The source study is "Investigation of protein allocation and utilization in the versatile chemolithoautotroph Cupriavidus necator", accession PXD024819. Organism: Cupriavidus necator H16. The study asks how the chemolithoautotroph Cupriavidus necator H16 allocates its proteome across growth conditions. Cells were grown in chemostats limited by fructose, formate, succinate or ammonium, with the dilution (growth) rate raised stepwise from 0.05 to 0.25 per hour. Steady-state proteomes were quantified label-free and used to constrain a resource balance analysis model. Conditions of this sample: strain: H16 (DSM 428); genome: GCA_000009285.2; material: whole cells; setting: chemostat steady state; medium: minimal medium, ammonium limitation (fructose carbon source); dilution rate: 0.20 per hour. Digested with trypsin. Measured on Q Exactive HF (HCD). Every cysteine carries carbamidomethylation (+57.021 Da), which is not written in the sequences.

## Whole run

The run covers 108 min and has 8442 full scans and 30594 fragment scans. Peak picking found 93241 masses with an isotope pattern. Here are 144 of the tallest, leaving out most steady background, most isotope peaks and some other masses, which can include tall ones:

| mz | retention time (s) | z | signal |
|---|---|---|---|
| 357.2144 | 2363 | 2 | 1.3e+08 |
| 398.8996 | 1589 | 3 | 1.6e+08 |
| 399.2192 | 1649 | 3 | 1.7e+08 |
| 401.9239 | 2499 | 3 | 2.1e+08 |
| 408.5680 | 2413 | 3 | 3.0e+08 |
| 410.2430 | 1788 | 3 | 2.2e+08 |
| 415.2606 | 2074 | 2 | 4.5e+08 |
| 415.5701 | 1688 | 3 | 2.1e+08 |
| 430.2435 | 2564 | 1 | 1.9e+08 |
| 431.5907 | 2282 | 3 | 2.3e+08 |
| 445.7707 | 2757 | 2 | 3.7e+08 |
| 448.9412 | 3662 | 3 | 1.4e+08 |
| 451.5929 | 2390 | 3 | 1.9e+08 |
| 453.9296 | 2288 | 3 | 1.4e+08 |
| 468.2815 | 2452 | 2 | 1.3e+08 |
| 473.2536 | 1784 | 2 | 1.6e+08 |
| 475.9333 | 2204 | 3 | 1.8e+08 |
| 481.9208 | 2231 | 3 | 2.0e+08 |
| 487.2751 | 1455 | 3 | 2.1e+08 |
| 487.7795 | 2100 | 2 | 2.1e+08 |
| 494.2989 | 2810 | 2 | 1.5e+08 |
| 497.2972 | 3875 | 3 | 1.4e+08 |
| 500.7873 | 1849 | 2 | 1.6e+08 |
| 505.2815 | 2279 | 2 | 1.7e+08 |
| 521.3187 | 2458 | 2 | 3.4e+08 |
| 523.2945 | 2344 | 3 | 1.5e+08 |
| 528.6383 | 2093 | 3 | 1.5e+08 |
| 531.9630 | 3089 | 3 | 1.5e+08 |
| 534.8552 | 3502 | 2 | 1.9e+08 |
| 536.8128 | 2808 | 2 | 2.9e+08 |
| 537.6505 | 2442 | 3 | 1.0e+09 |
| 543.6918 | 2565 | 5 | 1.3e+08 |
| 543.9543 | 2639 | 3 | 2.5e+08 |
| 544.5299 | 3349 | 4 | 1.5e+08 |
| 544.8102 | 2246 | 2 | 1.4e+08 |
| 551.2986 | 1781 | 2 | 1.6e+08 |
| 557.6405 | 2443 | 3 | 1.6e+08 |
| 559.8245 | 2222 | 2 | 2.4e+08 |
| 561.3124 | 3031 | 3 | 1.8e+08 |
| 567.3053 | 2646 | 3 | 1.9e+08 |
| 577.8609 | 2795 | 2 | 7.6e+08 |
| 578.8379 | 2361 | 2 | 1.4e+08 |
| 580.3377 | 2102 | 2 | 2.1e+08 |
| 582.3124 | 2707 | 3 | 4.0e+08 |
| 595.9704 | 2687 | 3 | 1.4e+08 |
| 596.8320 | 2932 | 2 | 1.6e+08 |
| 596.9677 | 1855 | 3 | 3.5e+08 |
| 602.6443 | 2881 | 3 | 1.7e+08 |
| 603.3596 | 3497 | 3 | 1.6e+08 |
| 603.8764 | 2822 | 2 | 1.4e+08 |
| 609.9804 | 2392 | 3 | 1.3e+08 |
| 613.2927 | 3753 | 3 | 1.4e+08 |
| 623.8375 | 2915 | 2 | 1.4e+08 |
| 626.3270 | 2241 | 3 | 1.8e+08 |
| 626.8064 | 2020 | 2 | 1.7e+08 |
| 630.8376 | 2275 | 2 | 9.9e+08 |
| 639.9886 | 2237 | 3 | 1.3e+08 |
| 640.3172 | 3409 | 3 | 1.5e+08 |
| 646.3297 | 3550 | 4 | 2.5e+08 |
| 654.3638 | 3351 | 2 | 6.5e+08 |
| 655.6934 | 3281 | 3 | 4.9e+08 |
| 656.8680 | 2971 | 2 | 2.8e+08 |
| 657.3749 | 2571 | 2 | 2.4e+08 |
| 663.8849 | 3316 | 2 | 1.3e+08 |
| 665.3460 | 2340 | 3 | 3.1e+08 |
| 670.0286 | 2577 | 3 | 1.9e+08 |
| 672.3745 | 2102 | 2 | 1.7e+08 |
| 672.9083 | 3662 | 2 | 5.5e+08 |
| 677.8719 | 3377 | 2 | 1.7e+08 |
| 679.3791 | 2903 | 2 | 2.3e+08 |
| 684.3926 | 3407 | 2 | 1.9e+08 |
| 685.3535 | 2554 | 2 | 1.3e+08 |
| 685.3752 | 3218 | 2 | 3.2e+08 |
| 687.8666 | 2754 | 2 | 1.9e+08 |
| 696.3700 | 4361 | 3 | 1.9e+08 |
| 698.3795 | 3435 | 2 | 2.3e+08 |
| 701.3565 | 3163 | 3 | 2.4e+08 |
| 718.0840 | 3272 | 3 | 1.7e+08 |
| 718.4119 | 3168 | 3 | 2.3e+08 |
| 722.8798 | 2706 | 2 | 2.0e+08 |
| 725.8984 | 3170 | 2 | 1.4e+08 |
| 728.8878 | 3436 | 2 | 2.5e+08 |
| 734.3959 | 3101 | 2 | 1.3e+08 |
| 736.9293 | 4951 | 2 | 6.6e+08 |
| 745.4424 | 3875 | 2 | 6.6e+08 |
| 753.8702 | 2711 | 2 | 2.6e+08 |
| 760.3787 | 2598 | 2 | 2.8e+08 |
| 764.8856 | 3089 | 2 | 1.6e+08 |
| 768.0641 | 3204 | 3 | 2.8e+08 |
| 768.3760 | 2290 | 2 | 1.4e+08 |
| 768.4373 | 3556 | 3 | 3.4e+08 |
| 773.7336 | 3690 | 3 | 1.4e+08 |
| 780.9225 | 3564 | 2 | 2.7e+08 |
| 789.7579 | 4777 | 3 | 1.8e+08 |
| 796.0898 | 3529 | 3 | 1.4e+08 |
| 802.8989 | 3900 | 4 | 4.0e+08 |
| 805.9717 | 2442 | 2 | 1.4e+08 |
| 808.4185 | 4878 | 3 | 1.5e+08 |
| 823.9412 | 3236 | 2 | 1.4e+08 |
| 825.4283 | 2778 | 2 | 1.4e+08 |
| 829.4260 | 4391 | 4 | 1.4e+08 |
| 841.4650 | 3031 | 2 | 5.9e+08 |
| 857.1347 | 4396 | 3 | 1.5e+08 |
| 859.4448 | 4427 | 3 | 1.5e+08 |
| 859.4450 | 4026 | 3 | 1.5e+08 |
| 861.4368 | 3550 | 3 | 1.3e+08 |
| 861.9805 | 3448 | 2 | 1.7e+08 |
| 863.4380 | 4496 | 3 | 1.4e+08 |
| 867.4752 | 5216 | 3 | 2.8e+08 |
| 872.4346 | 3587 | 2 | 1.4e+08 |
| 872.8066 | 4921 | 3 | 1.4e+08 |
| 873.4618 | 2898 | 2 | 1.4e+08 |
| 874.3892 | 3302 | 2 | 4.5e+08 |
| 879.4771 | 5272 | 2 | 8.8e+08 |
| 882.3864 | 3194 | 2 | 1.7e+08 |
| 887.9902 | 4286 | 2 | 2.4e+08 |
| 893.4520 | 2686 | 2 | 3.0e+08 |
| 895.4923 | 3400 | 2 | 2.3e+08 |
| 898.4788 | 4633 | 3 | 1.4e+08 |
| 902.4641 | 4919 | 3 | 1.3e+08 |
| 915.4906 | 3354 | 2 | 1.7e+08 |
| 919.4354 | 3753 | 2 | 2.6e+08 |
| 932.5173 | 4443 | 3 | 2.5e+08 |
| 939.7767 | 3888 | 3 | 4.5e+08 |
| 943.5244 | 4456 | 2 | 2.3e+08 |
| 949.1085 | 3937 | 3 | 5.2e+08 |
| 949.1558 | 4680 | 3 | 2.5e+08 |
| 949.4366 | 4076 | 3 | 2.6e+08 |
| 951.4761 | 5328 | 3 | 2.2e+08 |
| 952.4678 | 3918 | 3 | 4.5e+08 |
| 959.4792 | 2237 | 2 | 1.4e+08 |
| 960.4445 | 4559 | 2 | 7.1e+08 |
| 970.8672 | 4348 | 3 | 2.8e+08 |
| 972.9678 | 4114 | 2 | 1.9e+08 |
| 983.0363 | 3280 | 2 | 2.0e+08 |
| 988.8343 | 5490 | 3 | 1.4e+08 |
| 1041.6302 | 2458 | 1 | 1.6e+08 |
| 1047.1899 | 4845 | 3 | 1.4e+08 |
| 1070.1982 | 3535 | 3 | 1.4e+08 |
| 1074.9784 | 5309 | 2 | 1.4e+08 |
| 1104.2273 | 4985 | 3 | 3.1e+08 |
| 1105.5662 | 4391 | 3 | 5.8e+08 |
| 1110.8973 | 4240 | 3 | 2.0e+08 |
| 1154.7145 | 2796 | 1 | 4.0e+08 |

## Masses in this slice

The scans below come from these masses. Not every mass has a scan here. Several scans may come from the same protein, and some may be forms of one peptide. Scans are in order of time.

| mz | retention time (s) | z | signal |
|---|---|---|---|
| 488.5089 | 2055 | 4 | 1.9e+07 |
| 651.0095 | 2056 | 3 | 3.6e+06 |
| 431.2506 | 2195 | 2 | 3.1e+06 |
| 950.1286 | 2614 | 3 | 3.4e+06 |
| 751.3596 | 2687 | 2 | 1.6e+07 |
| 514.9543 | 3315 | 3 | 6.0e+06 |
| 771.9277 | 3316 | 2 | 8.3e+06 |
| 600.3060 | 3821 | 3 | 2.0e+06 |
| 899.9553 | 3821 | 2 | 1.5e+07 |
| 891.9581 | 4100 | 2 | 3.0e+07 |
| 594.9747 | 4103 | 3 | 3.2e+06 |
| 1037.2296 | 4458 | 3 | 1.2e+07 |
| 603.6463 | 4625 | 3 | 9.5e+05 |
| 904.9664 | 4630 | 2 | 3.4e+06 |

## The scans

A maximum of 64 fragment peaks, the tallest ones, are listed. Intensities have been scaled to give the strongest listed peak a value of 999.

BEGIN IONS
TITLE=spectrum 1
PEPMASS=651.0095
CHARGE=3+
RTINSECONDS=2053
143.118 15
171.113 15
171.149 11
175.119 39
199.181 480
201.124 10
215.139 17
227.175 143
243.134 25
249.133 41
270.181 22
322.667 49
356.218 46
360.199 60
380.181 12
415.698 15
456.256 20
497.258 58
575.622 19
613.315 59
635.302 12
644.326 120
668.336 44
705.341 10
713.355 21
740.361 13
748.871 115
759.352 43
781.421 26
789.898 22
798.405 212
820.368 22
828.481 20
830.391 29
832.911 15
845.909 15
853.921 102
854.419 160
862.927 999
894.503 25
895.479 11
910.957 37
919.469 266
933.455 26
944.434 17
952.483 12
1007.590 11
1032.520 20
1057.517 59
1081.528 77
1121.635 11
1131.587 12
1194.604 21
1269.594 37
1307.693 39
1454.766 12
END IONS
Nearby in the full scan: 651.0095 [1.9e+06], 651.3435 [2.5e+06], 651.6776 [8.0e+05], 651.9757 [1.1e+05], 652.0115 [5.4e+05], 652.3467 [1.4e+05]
Peptide: IIEVARPDLNADFHGQR, very strong
Source protein: Phosphoribosylformylglycinamidine cyclo-ligase (purM, Q0K769)
Assignments:
y15^2+	862.927
a2	199.181
y16^2+	919.469
y14^2+	798.405
y15-17^2+	854.419
b2	227.175
y5	644.326
y13^2+	748.871
y15-18^2+	853.921
y3	360.199
y16^3+	613.315
y9	1057.517
y4	497.258
y5^2+	322.667
b3	356.218
y6	759.352
y4^2+	249.133
b12	1307.693
y1	175.119
y11	1269.594
y16-17^2+	910.957
y7	830.391
internal IE	243.134
b8	894.503
y14-17^2+	789.898
y12^2+	713.355
internal EVAR	456.256
y15^3+	575.622
internal IE-28	215.139
y8	944.434
y7^2+	415.698
y13-17^2+	740.361
y6^2+	380.181
b13	1454.766
y11^2+	635.302
b10	1121.635
b9	1007.590
Likely co-fragmented peptide: AVVVLDENDTVK (2+, m/z 651.35): b2 171.113, b3 270.181, y6 705.341, y7 820.368, y8 933.455, y9 1032.520, y10 1131.587

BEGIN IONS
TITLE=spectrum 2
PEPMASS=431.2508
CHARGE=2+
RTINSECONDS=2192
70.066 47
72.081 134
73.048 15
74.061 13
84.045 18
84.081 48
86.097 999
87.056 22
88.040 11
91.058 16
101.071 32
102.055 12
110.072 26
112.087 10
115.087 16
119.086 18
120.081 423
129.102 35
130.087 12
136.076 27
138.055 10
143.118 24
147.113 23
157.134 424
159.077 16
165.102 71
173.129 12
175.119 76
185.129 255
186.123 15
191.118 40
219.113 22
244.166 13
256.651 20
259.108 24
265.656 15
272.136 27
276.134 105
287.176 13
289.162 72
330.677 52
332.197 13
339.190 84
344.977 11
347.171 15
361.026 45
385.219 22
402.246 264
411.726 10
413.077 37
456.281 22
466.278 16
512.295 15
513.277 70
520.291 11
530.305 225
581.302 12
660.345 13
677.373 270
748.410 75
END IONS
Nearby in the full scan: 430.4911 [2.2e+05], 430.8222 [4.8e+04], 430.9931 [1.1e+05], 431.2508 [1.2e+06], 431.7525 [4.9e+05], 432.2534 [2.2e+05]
Peptide: LAFQLNR, very strong
Source protein: Phosphoribosylformylglycinamidine cyclo-ligase (purM, Q0K769)
Assignments:
L/I immonium	86.097
a2	157.134
F immonium	120.081
y5	677.373
y3	402.246
b2	185.129
y4	530.305
internal FQ	276.134
y5^2+	339.190
y1	175.119
y6	748.410
y2	289.162
y4-17	513.277
y5-17^2+	330.677
internal AF-28	191.118
Q immonium	101.071
y2-17	272.136
N immonium	87.056
internal AF	219.113
y3-17	385.219
Q-17 immonium	84.045
y4-18	512.295
y4^2+	265.656
internal AFQ	347.171
b3	332.197
y5-17	660.345
R-17 immonium	112.087

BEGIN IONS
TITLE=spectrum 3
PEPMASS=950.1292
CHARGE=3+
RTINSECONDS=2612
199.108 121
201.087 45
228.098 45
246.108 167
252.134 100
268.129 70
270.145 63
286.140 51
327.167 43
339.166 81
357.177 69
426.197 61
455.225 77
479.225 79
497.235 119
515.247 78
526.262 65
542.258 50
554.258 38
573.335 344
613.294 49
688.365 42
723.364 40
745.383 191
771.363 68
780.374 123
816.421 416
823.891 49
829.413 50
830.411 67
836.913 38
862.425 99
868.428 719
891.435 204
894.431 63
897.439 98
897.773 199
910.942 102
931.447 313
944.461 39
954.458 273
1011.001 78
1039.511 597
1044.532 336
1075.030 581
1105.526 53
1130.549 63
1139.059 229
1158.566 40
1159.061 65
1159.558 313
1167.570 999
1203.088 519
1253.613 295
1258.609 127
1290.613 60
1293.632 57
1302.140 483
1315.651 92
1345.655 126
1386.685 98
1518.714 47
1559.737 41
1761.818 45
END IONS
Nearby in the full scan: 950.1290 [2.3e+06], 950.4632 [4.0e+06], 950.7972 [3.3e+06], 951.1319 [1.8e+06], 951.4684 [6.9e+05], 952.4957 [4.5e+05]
Peptide: SASPTAGQAGLSYRDAGVDIDAGDALVDR, very strong
Source protein: Phosphoribosylformylglycinamidine cyclo-ligase (purM, Q0K769)
Assignments:
y23^2+	1167.570
y26^3+	868.428
y20^2+	1039.511
y21^2+	1075.030
y24^2+	1203.088
y26^2+	1302.140
y8	816.421
y5	573.335
y10	1044.532
y11	1159.558
y9	931.447
y25^2+	1253.613
y18^2+	954.458
y22^2+	1139.059
y27^3+ iso1	897.773
y7	745.383
b3	246.108
y27^2+	1345.655
internal PT	199.108
b6-18	497.235
y17^2+	910.942
internal PTA-18	252.134
y27^3+	897.439
y14	1386.685
y13	1315.651
y19^2+	1011.001
b6	515.247
internal PTAGQ	455.225
internal SPT-18	268.129
internal ASPT	357.177
b9	771.363
internal PTAGQA	526.262
y23-17^2+	1159.061
y22-17^2+	1130.549
internal PTA	270.145
b5-18	426.197
y26-17^2+	1293.632
internal SPT	286.140
y16^2+	829.413
b3-18	228.098
internal PTAG	327.167
y6	688.365
y23-18^2+	1158.566
precursor-17^3+	944.461
b7-18	554.258

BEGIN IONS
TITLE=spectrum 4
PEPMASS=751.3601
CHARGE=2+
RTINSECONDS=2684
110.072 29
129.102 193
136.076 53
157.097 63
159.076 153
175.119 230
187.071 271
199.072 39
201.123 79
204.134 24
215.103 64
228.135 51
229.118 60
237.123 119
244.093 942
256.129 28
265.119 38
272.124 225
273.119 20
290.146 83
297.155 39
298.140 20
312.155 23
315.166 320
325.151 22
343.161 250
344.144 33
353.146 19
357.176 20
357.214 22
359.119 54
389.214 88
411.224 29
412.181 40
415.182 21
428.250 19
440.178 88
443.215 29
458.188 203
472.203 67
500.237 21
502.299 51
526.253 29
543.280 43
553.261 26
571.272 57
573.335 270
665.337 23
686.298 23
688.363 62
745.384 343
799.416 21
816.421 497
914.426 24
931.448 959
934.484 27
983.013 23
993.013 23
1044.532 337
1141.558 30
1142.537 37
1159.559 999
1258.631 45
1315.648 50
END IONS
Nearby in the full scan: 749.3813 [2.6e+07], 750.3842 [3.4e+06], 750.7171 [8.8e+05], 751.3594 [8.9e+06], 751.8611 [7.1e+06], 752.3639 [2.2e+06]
Compared with scan 3, the neutral mass is about 1346.66 Da lighter. Shared peaks include scan 3's y5, y6, y7, y8, y9, y10, y11 and y13.
Peptide: DAGVDIDAGDALVDR, very strong
Source protein: Phosphoribosylformylglycinamidine cyclo-ligase (purM, Q0K769)
Assignments:
y11	1159.559
y9	931.448
b3	244.093
y8	816.421
y7	745.384
y10	1044.532
a4	315.166
b2	187.071
y5	573.335
b4	343.161
y1	175.119
internal GVD	272.124
b5	458.188
internal GV-28	129.102
a2	159.076
y3	389.214
b5-18	440.178
y2	290.146
internal DI-28	201.123
internal VD	215.103
internal GV	157.097
y6	688.363
internal DI	229.118
b6	571.272
internal DAGD	359.119
internal AGV	228.135
y4	502.299
y13	1315.648
y12	1258.631
a6	543.280
y11-17	1142.537
internal DID	344.144
y11-18	1141.558
internal VDID	443.215
b6-18	553.261
y9-17	914.426
b7	686.298
b4-18	325.151
internal DIDA	415.182
y2-17	273.119
internal IDAG	357.176

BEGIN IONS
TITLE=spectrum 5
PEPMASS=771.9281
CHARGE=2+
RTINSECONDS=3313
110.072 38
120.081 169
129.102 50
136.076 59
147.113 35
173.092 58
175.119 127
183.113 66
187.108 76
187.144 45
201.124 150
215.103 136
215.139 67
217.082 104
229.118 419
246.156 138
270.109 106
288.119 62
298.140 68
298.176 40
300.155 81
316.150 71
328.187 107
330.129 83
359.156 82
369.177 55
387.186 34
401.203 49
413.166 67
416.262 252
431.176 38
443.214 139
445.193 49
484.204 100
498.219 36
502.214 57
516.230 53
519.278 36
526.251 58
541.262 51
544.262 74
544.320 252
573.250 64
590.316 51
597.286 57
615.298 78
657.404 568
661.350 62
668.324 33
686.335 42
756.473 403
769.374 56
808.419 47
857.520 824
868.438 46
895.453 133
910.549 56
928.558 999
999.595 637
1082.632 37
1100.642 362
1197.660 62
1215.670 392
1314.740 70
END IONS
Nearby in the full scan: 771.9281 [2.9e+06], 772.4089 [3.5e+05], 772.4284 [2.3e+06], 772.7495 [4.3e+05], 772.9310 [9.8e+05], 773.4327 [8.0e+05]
Peptide: LDVDTAATVIQGIAR, very strong
Source protein: Phosphoribosylformylglycinamidine cyclo-ligase (purM, Q0K769)
Assignments:
y9	928.558
y8	857.520
y10	999.595
y6	657.404
b2	229.118
y7	756.473
y12	1215.670
y11	1100.642
y5	544.320
y4	416.262
a2	201.124
b4	443.214
y2	246.156
internal DV	215.103
y1	175.119
b3	328.187
internal DTA-18	270.109
internal DT	217.082
internal DVD	330.129
internal DTAA	359.156
b6	615.298
internal DV-28	187.108
b5	544.262
internal VDT	316.150
y13	1314.740
internal VDT-18	298.140
y12-18	1197.660
internal DTA	288.119
internal TA	173.092
b5-18	526.251
b6-18	597.286
b8-18	769.374
y9-18	910.549
b9-18	868.438
b7	686.335
internal DVDT	431.176
y11-18	1082.632
internal VDTA	387.186
b7-18	668.324

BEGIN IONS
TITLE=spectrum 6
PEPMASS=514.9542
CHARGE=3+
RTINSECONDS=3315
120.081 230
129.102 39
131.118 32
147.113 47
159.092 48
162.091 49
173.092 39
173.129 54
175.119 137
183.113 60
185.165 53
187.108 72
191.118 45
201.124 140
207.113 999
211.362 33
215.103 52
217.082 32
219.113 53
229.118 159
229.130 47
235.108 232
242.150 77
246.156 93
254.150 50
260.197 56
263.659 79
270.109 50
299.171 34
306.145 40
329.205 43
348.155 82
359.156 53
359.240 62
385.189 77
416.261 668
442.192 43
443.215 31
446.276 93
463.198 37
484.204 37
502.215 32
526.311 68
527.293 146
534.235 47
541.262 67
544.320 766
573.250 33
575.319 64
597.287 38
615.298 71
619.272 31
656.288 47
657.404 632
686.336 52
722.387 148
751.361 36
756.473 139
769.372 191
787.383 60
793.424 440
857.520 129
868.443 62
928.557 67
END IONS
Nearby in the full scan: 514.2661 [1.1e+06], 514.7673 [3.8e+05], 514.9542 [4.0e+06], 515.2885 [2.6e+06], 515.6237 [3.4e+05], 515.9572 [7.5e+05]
The same neutral mass as scan 5, at another charge and at about the same time. Recurring here: scan 5's y1, y2, y4, y5, y6, y7, y8 and y9.
Peptide: LDVDTAATVIQGIAR, very strong
Source protein: Phosphoribosylformylglycinamidine cyclo-ligase (purM, Q0K769)
Assignments:
y5	544.320
y4	416.261
y6	657.404
b8-18	769.372
b2	229.118
y5-17	527.293
a2	201.124
y7	756.473
y1	175.119
y8	857.520
y2	246.156
internal IQ	242.150
internal DV-28	187.108
b6	615.298
y9	928.557
y3	359.240
b9-18	868.443
b8	787.383
internal DTAA	359.156
b7	686.336
internal DV	215.103
y2-17	229.130
y6^2+	329.205
internal TA	173.092
b6-18	597.287
internal IQG	299.171
internal DT	217.082
b4	443.215

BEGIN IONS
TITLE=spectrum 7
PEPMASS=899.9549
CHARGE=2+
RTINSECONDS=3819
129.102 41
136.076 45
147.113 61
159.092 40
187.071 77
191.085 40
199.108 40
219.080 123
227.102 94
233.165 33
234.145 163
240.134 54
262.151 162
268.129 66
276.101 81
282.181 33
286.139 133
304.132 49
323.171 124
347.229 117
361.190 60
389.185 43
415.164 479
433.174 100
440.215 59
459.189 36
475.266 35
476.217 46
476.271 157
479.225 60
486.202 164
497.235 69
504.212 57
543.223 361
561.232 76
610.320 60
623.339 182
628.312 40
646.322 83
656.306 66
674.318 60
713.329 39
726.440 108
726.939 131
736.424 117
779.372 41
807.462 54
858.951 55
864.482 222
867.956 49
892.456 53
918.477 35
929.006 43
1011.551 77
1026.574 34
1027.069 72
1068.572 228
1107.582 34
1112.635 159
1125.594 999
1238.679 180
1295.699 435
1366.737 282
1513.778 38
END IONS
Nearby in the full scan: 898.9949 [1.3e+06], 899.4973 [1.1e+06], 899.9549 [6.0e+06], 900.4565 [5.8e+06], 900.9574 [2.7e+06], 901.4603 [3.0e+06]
Peptide: EGVM(ox)AGIGGFGALFELSK, very strong
Source protein: Phosphoribosylformylglycinamidine cyclo-ligase (purM, Q0K769)
Assignments:
y11	1125.594
b4-18	415.164
y13	1295.699
b6-18	543.223
y14	1366.737
y10	1068.572
y8	864.482
y5	623.339
y12	1238.679
b5-18	486.202
y2	234.145
y4	476.271
b3	286.139
internal M(ox)A	219.080
y3	347.229
y6	736.424
b4	433.174
a7	646.322
internal M(ox)AG	276.101
b2	187.071
y9	1011.551
b6	561.232
b6-64	497.235
b7-18	656.306
b3-18	268.129
y1	147.113
b7-64	610.320
b7	674.318
b5-64	440.215
b5	504.212
y7	807.462
precursor-64^2+	867.956
internal GVM(ox)	304.132
a5	476.217
internal M(ox)AGI	389.185
y1-18	129.102
internal M(ox)A-28	191.085
b8-18	713.329
y15	1513.778
y11-18	1107.582

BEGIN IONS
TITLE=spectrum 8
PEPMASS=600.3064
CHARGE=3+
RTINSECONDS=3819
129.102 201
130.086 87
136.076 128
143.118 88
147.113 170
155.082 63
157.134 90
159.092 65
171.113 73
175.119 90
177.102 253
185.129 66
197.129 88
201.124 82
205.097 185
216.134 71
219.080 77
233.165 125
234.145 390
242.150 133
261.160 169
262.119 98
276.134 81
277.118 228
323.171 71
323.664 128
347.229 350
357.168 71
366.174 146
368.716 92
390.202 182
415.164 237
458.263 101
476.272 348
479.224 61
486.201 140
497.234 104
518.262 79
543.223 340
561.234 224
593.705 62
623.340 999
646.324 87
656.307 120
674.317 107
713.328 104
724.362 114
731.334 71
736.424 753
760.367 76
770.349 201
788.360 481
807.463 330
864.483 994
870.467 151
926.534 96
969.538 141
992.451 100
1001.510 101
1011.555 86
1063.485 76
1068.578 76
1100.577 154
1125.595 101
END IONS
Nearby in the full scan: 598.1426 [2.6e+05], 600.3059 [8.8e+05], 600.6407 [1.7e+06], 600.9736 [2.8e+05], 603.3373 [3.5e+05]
The same neutral mass as scan 7, at another charge and at about the same time. Shared peaks include scan 7's y4, y5, y6, y7, y8, y9, y10 and y11.
Peptide: EGVM(ox)AGIGGFGALFELSK, very strong
Source protein: Phosphoribosylformylglycinamidine cyclo-ligase (purM, Q0K769)
Assignments:
y5	623.340
y8	864.483
y6	736.424
b9	788.360
y2	234.145
y3	347.229
y4	476.272
b6-18	543.223
y7	807.463
internal GF-28	177.102
b4-18	415.164
internal FE	277.118
b6	561.234
b9-18	770.349
y1-18	129.102
internal GF	205.097
internal LFE	390.202
y1	147.113
internal LF	261.160
b5-18	486.201
internal AGI	242.150
internal LF-28	233.165
b7-18	656.307
b9-64	724.362
b7	674.317
b6-64	497.234
b8-18	713.328
y11	1125.595
y4-18	458.263
b11	992.451
internal GGF	262.119
y6^2+	368.716
internal AL-28	157.134
internal GI-28	143.118
y1-17	130.086
a7	646.324
y9	1011.555
internal LS	201.124
internal FGA	276.134
internal M(ox)A	219.080
a9	760.367
y10	1068.578
b12	1063.485
internal GI	171.113
b8	731.334
y2-18	216.134
internal AL	185.129

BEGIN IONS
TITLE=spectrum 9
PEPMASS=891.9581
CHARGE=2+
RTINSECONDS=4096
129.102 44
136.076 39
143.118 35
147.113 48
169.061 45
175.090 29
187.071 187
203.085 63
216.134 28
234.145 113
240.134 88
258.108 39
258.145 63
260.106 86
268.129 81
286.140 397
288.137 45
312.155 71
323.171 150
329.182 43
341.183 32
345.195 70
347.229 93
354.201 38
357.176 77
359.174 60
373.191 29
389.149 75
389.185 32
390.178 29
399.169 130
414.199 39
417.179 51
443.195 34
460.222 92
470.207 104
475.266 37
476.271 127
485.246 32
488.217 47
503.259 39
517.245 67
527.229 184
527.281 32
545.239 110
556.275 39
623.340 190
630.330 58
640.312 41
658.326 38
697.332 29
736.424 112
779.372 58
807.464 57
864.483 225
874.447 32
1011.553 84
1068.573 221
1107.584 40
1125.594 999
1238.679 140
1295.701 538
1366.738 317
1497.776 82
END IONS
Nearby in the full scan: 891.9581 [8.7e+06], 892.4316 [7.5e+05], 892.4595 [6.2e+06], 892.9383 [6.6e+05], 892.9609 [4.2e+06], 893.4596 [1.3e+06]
Relative to scan 7, this peptide measures about 15.99 Da lighter. Shared peaks include that scan's y7, y8, y9, y10, y11, y12, y13 and y14. Moved by the same mass: scan 7's b4 to 417.179, b5 to 488.217, b6 to 545.239, b7 to 658.326, y15 to 1497.776.
Peptide: EGVMAGIGGFGALFELSK, very strong
Source protein: Phosphoribosylformylglycinamidine cyclo-ligase (purM, Q0K769)
Assignments:
y11	1125.594
y13	1295.701
b3	286.140
y14	1366.738
y8	864.483
y10	1068.573
y5	623.340
b2	187.071
b6-18	527.229
y12	1238.679
b4-18	399.169
y4	476.271
y2	234.145
y6	736.424
b6	545.239
b5-18	470.207
y3	347.229
a5	460.222
internal MAG	260.106
y9	1011.553
y15	1497.776
b3-18	268.129
a6	517.245
internal MA	203.085
a3	258.145
internal GVMA	359.174
a7	630.330
y7	807.464
b4	417.179
y1	147.113
b5	488.217
internal GVM	288.137
b2-18	169.061
y1-18	129.102
b7-18	640.312
y11-18	1107.584
b7	658.326
a4	389.185
internal MAGI	373.191
internal MA-28	175.090
b8-18	697.332
y2-18	216.134

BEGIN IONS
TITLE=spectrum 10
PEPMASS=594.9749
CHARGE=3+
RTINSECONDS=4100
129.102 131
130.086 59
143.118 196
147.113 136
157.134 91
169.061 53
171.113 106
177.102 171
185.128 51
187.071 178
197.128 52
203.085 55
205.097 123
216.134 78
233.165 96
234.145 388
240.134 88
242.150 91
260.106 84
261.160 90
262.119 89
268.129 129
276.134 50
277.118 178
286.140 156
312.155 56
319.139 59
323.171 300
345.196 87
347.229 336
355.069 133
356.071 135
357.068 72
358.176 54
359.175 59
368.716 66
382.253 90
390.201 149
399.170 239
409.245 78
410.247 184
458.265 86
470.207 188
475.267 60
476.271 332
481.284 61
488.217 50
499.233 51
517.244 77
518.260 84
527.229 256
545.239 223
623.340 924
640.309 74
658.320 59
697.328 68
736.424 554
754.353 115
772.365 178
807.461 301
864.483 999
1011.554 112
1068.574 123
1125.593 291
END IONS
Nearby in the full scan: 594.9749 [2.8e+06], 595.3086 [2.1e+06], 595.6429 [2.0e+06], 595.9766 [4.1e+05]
The same neutral mass as scan 9, at another charge and at about the same time. The peaks in common include scan 9's y4, y5, y6, y7, y8, y9, y10 and y11.
Peptide: EGVMAGIGGFGALFELSK, very strong
Source protein: Phosphoribosylformylglycinamidine cyclo-ligase (purM, Q0K769)
Assignments:
y8	864.483
y5	623.340
y6	736.424
y2	234.145
y3	347.229
y4	476.271
y7	807.461
y11	1125.593
b6-18	527.229
b4-18	399.170
b6	545.239
internal GI-28	143.118
b5-18	470.207
internal FE	277.118
b9	772.365
b2	187.071
internal GF-28	177.102
b3	286.140
internal LFE	390.201
y1	147.113
y1-18	129.102
b3-18	268.129
internal GF	205.097
y10	1068.574
b9-18	754.353
y9	1011.554
internal GI	171.113
internal LF-28	233.165
internal AL-28	157.134
internal AGI	242.150
internal LF	261.160
internal GGF	262.119
y4-18	458.265
internal MAG	260.106
y2-18	216.134
a6	517.244
b7-18	640.309
b8-18	697.328
y6^2+	368.716
internal GGFG	319.139
internal GVMA	359.175
y1-17	130.086
b7	658.320
internal MA	203.085
b2-18	169.061
internal AL	185.128
b5	488.217
internal FGA	276.134

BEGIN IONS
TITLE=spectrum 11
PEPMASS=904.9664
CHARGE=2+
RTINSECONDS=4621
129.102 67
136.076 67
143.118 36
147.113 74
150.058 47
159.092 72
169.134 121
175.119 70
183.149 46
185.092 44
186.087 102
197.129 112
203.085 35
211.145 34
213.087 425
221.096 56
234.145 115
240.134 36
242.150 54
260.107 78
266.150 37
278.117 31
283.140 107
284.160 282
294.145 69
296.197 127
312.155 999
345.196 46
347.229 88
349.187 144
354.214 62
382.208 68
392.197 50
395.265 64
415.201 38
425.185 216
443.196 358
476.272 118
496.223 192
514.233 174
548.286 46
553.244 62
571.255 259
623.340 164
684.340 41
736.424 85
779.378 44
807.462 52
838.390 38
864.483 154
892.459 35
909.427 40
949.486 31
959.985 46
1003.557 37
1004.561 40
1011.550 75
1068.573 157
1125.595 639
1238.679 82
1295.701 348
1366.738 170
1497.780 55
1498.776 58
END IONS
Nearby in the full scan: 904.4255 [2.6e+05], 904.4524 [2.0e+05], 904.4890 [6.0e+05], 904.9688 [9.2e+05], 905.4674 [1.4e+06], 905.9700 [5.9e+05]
Relative to scan 10, the neutral mass is about 26.02 Da heavier. Shared peaks include that scan's y4, y5, y6, y7, y8, y9, y10 and y11. Moved by the same mass: that scan's b2 to 213.087, b3 to 312.155, b5 to 514.233, b6 to 571.255, b7 to 684.340.
Peptide: (+26)-EGVMAGIGGFGALFELSK, strong
Source protein: Phosphoribosylformylglycinamidine cyclo-ligase (purM, Q0K769)
Assignments:
b3	312.155
y11	1125.595
b2	213.087
b4	443.196
y13	1295.701
a3	284.160
b6	571.255
b4-18	425.185
b5-18	496.223
b5	514.233
y14	1366.738
y5	623.340
y10	1068.573
y8	864.483
y4	476.272
y2	234.145
y3	347.229
y6	736.424
y12	1238.679
internal MAG	260.107
y9	1011.550
y1	147.113
b3-18	294.145
y1-18	129.102
b6-18	553.244
y15 iso1	1498.776
y15	1497.780
internal AGI	242.150
y7	807.462
a2	185.092
b7	684.340
a4	415.201
internal MA	203.085

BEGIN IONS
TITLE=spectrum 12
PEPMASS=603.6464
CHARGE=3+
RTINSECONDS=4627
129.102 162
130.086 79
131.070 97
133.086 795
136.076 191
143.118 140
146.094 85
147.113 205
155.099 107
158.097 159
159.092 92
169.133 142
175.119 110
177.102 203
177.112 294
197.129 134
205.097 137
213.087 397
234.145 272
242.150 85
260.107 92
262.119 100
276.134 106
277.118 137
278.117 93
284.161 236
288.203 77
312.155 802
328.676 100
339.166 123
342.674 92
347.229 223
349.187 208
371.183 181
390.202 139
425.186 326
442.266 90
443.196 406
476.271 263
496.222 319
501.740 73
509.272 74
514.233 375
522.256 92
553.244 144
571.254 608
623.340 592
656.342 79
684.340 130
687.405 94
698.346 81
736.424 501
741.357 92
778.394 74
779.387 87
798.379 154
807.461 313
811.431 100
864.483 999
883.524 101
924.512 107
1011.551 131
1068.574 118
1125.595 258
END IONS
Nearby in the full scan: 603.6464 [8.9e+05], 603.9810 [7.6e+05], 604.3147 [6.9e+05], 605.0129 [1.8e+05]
Same neutral mass as scan 11, in a different charge state and at about the same time. The peaks in common include that scan's y4, y5, y6, y7, y8, y9, y10 and y11.
Peptide: (+26)-EGVMAGIGGFGALFELSK, strong
Source protein: Phosphoribosylformylglycinamidine cyclo-ligase (purM, Q0K769)
Assignments:
y8	864.483
b3	312.155
b6	571.254
y5	623.340
y6	736.424
b4	443.196
b2	213.087
b5	514.233
b4-18	425.186
b5-18	496.222
y7	807.461
y2	234.145
y4	476.271
y11	1125.595
a3	284.161
y3	347.229
y1	147.113
internal GF-28	177.102
y1-18	129.102
b9	798.379
b6-18	553.244
internal LFE	390.202
internal FE	277.118
internal GF	205.097
y9	1011.551
b7	684.340
y10	1068.574
internal FGA	276.134
internal GGF	262.119
internal MAG	260.107
b8	741.357
internal AGI	242.150
a7	656.342
y1-17	130.086

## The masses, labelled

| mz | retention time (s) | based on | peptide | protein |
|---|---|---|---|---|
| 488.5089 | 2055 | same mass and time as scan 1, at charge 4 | IIEVARPDLNADFHGQR | purM |
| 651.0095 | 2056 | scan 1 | IIEVARPDLNADFHGQR | purM |
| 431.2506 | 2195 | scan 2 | LAFQLNR | purM |
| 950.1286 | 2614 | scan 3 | SASPTAGQAGLSYRDAGVDIDAGDALVDR | purM |
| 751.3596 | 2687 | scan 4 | DAGVDIDAGDALVDR | purM |
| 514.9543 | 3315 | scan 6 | LDVDTAATVIQGIAR | purM |
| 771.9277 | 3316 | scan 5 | LDVDTAATVIQGIAR | purM |
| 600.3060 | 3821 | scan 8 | EGVM(ox)AGIGGFGALFELSK | purM |
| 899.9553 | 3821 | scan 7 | EGVM(ox)AGIGGFGALFELSK | purM |
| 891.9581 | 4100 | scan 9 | EGVMAGIGGFGALFELSK | purM |
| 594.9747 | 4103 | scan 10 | EGVMAGIGGFGALFELSK | purM |
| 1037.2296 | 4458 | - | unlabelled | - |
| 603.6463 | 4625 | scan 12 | (+26)-EGVMAGIGGFGALFELSK | purM |
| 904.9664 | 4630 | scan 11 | (+26)-EGVMAGIGGFGALFELSK | purM |

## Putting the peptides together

- Scans 1, 2, 3, 4, 5, 6, 7, 8, 9, 10, 11 and 12: 6 peptides of Phosphoribosylformylglycinamidine cyclo-ligase (purM, Q0K769). These scans cover residues 2-30, 41-58, 78-84, 119-133 and 205-221 of its 350 residues.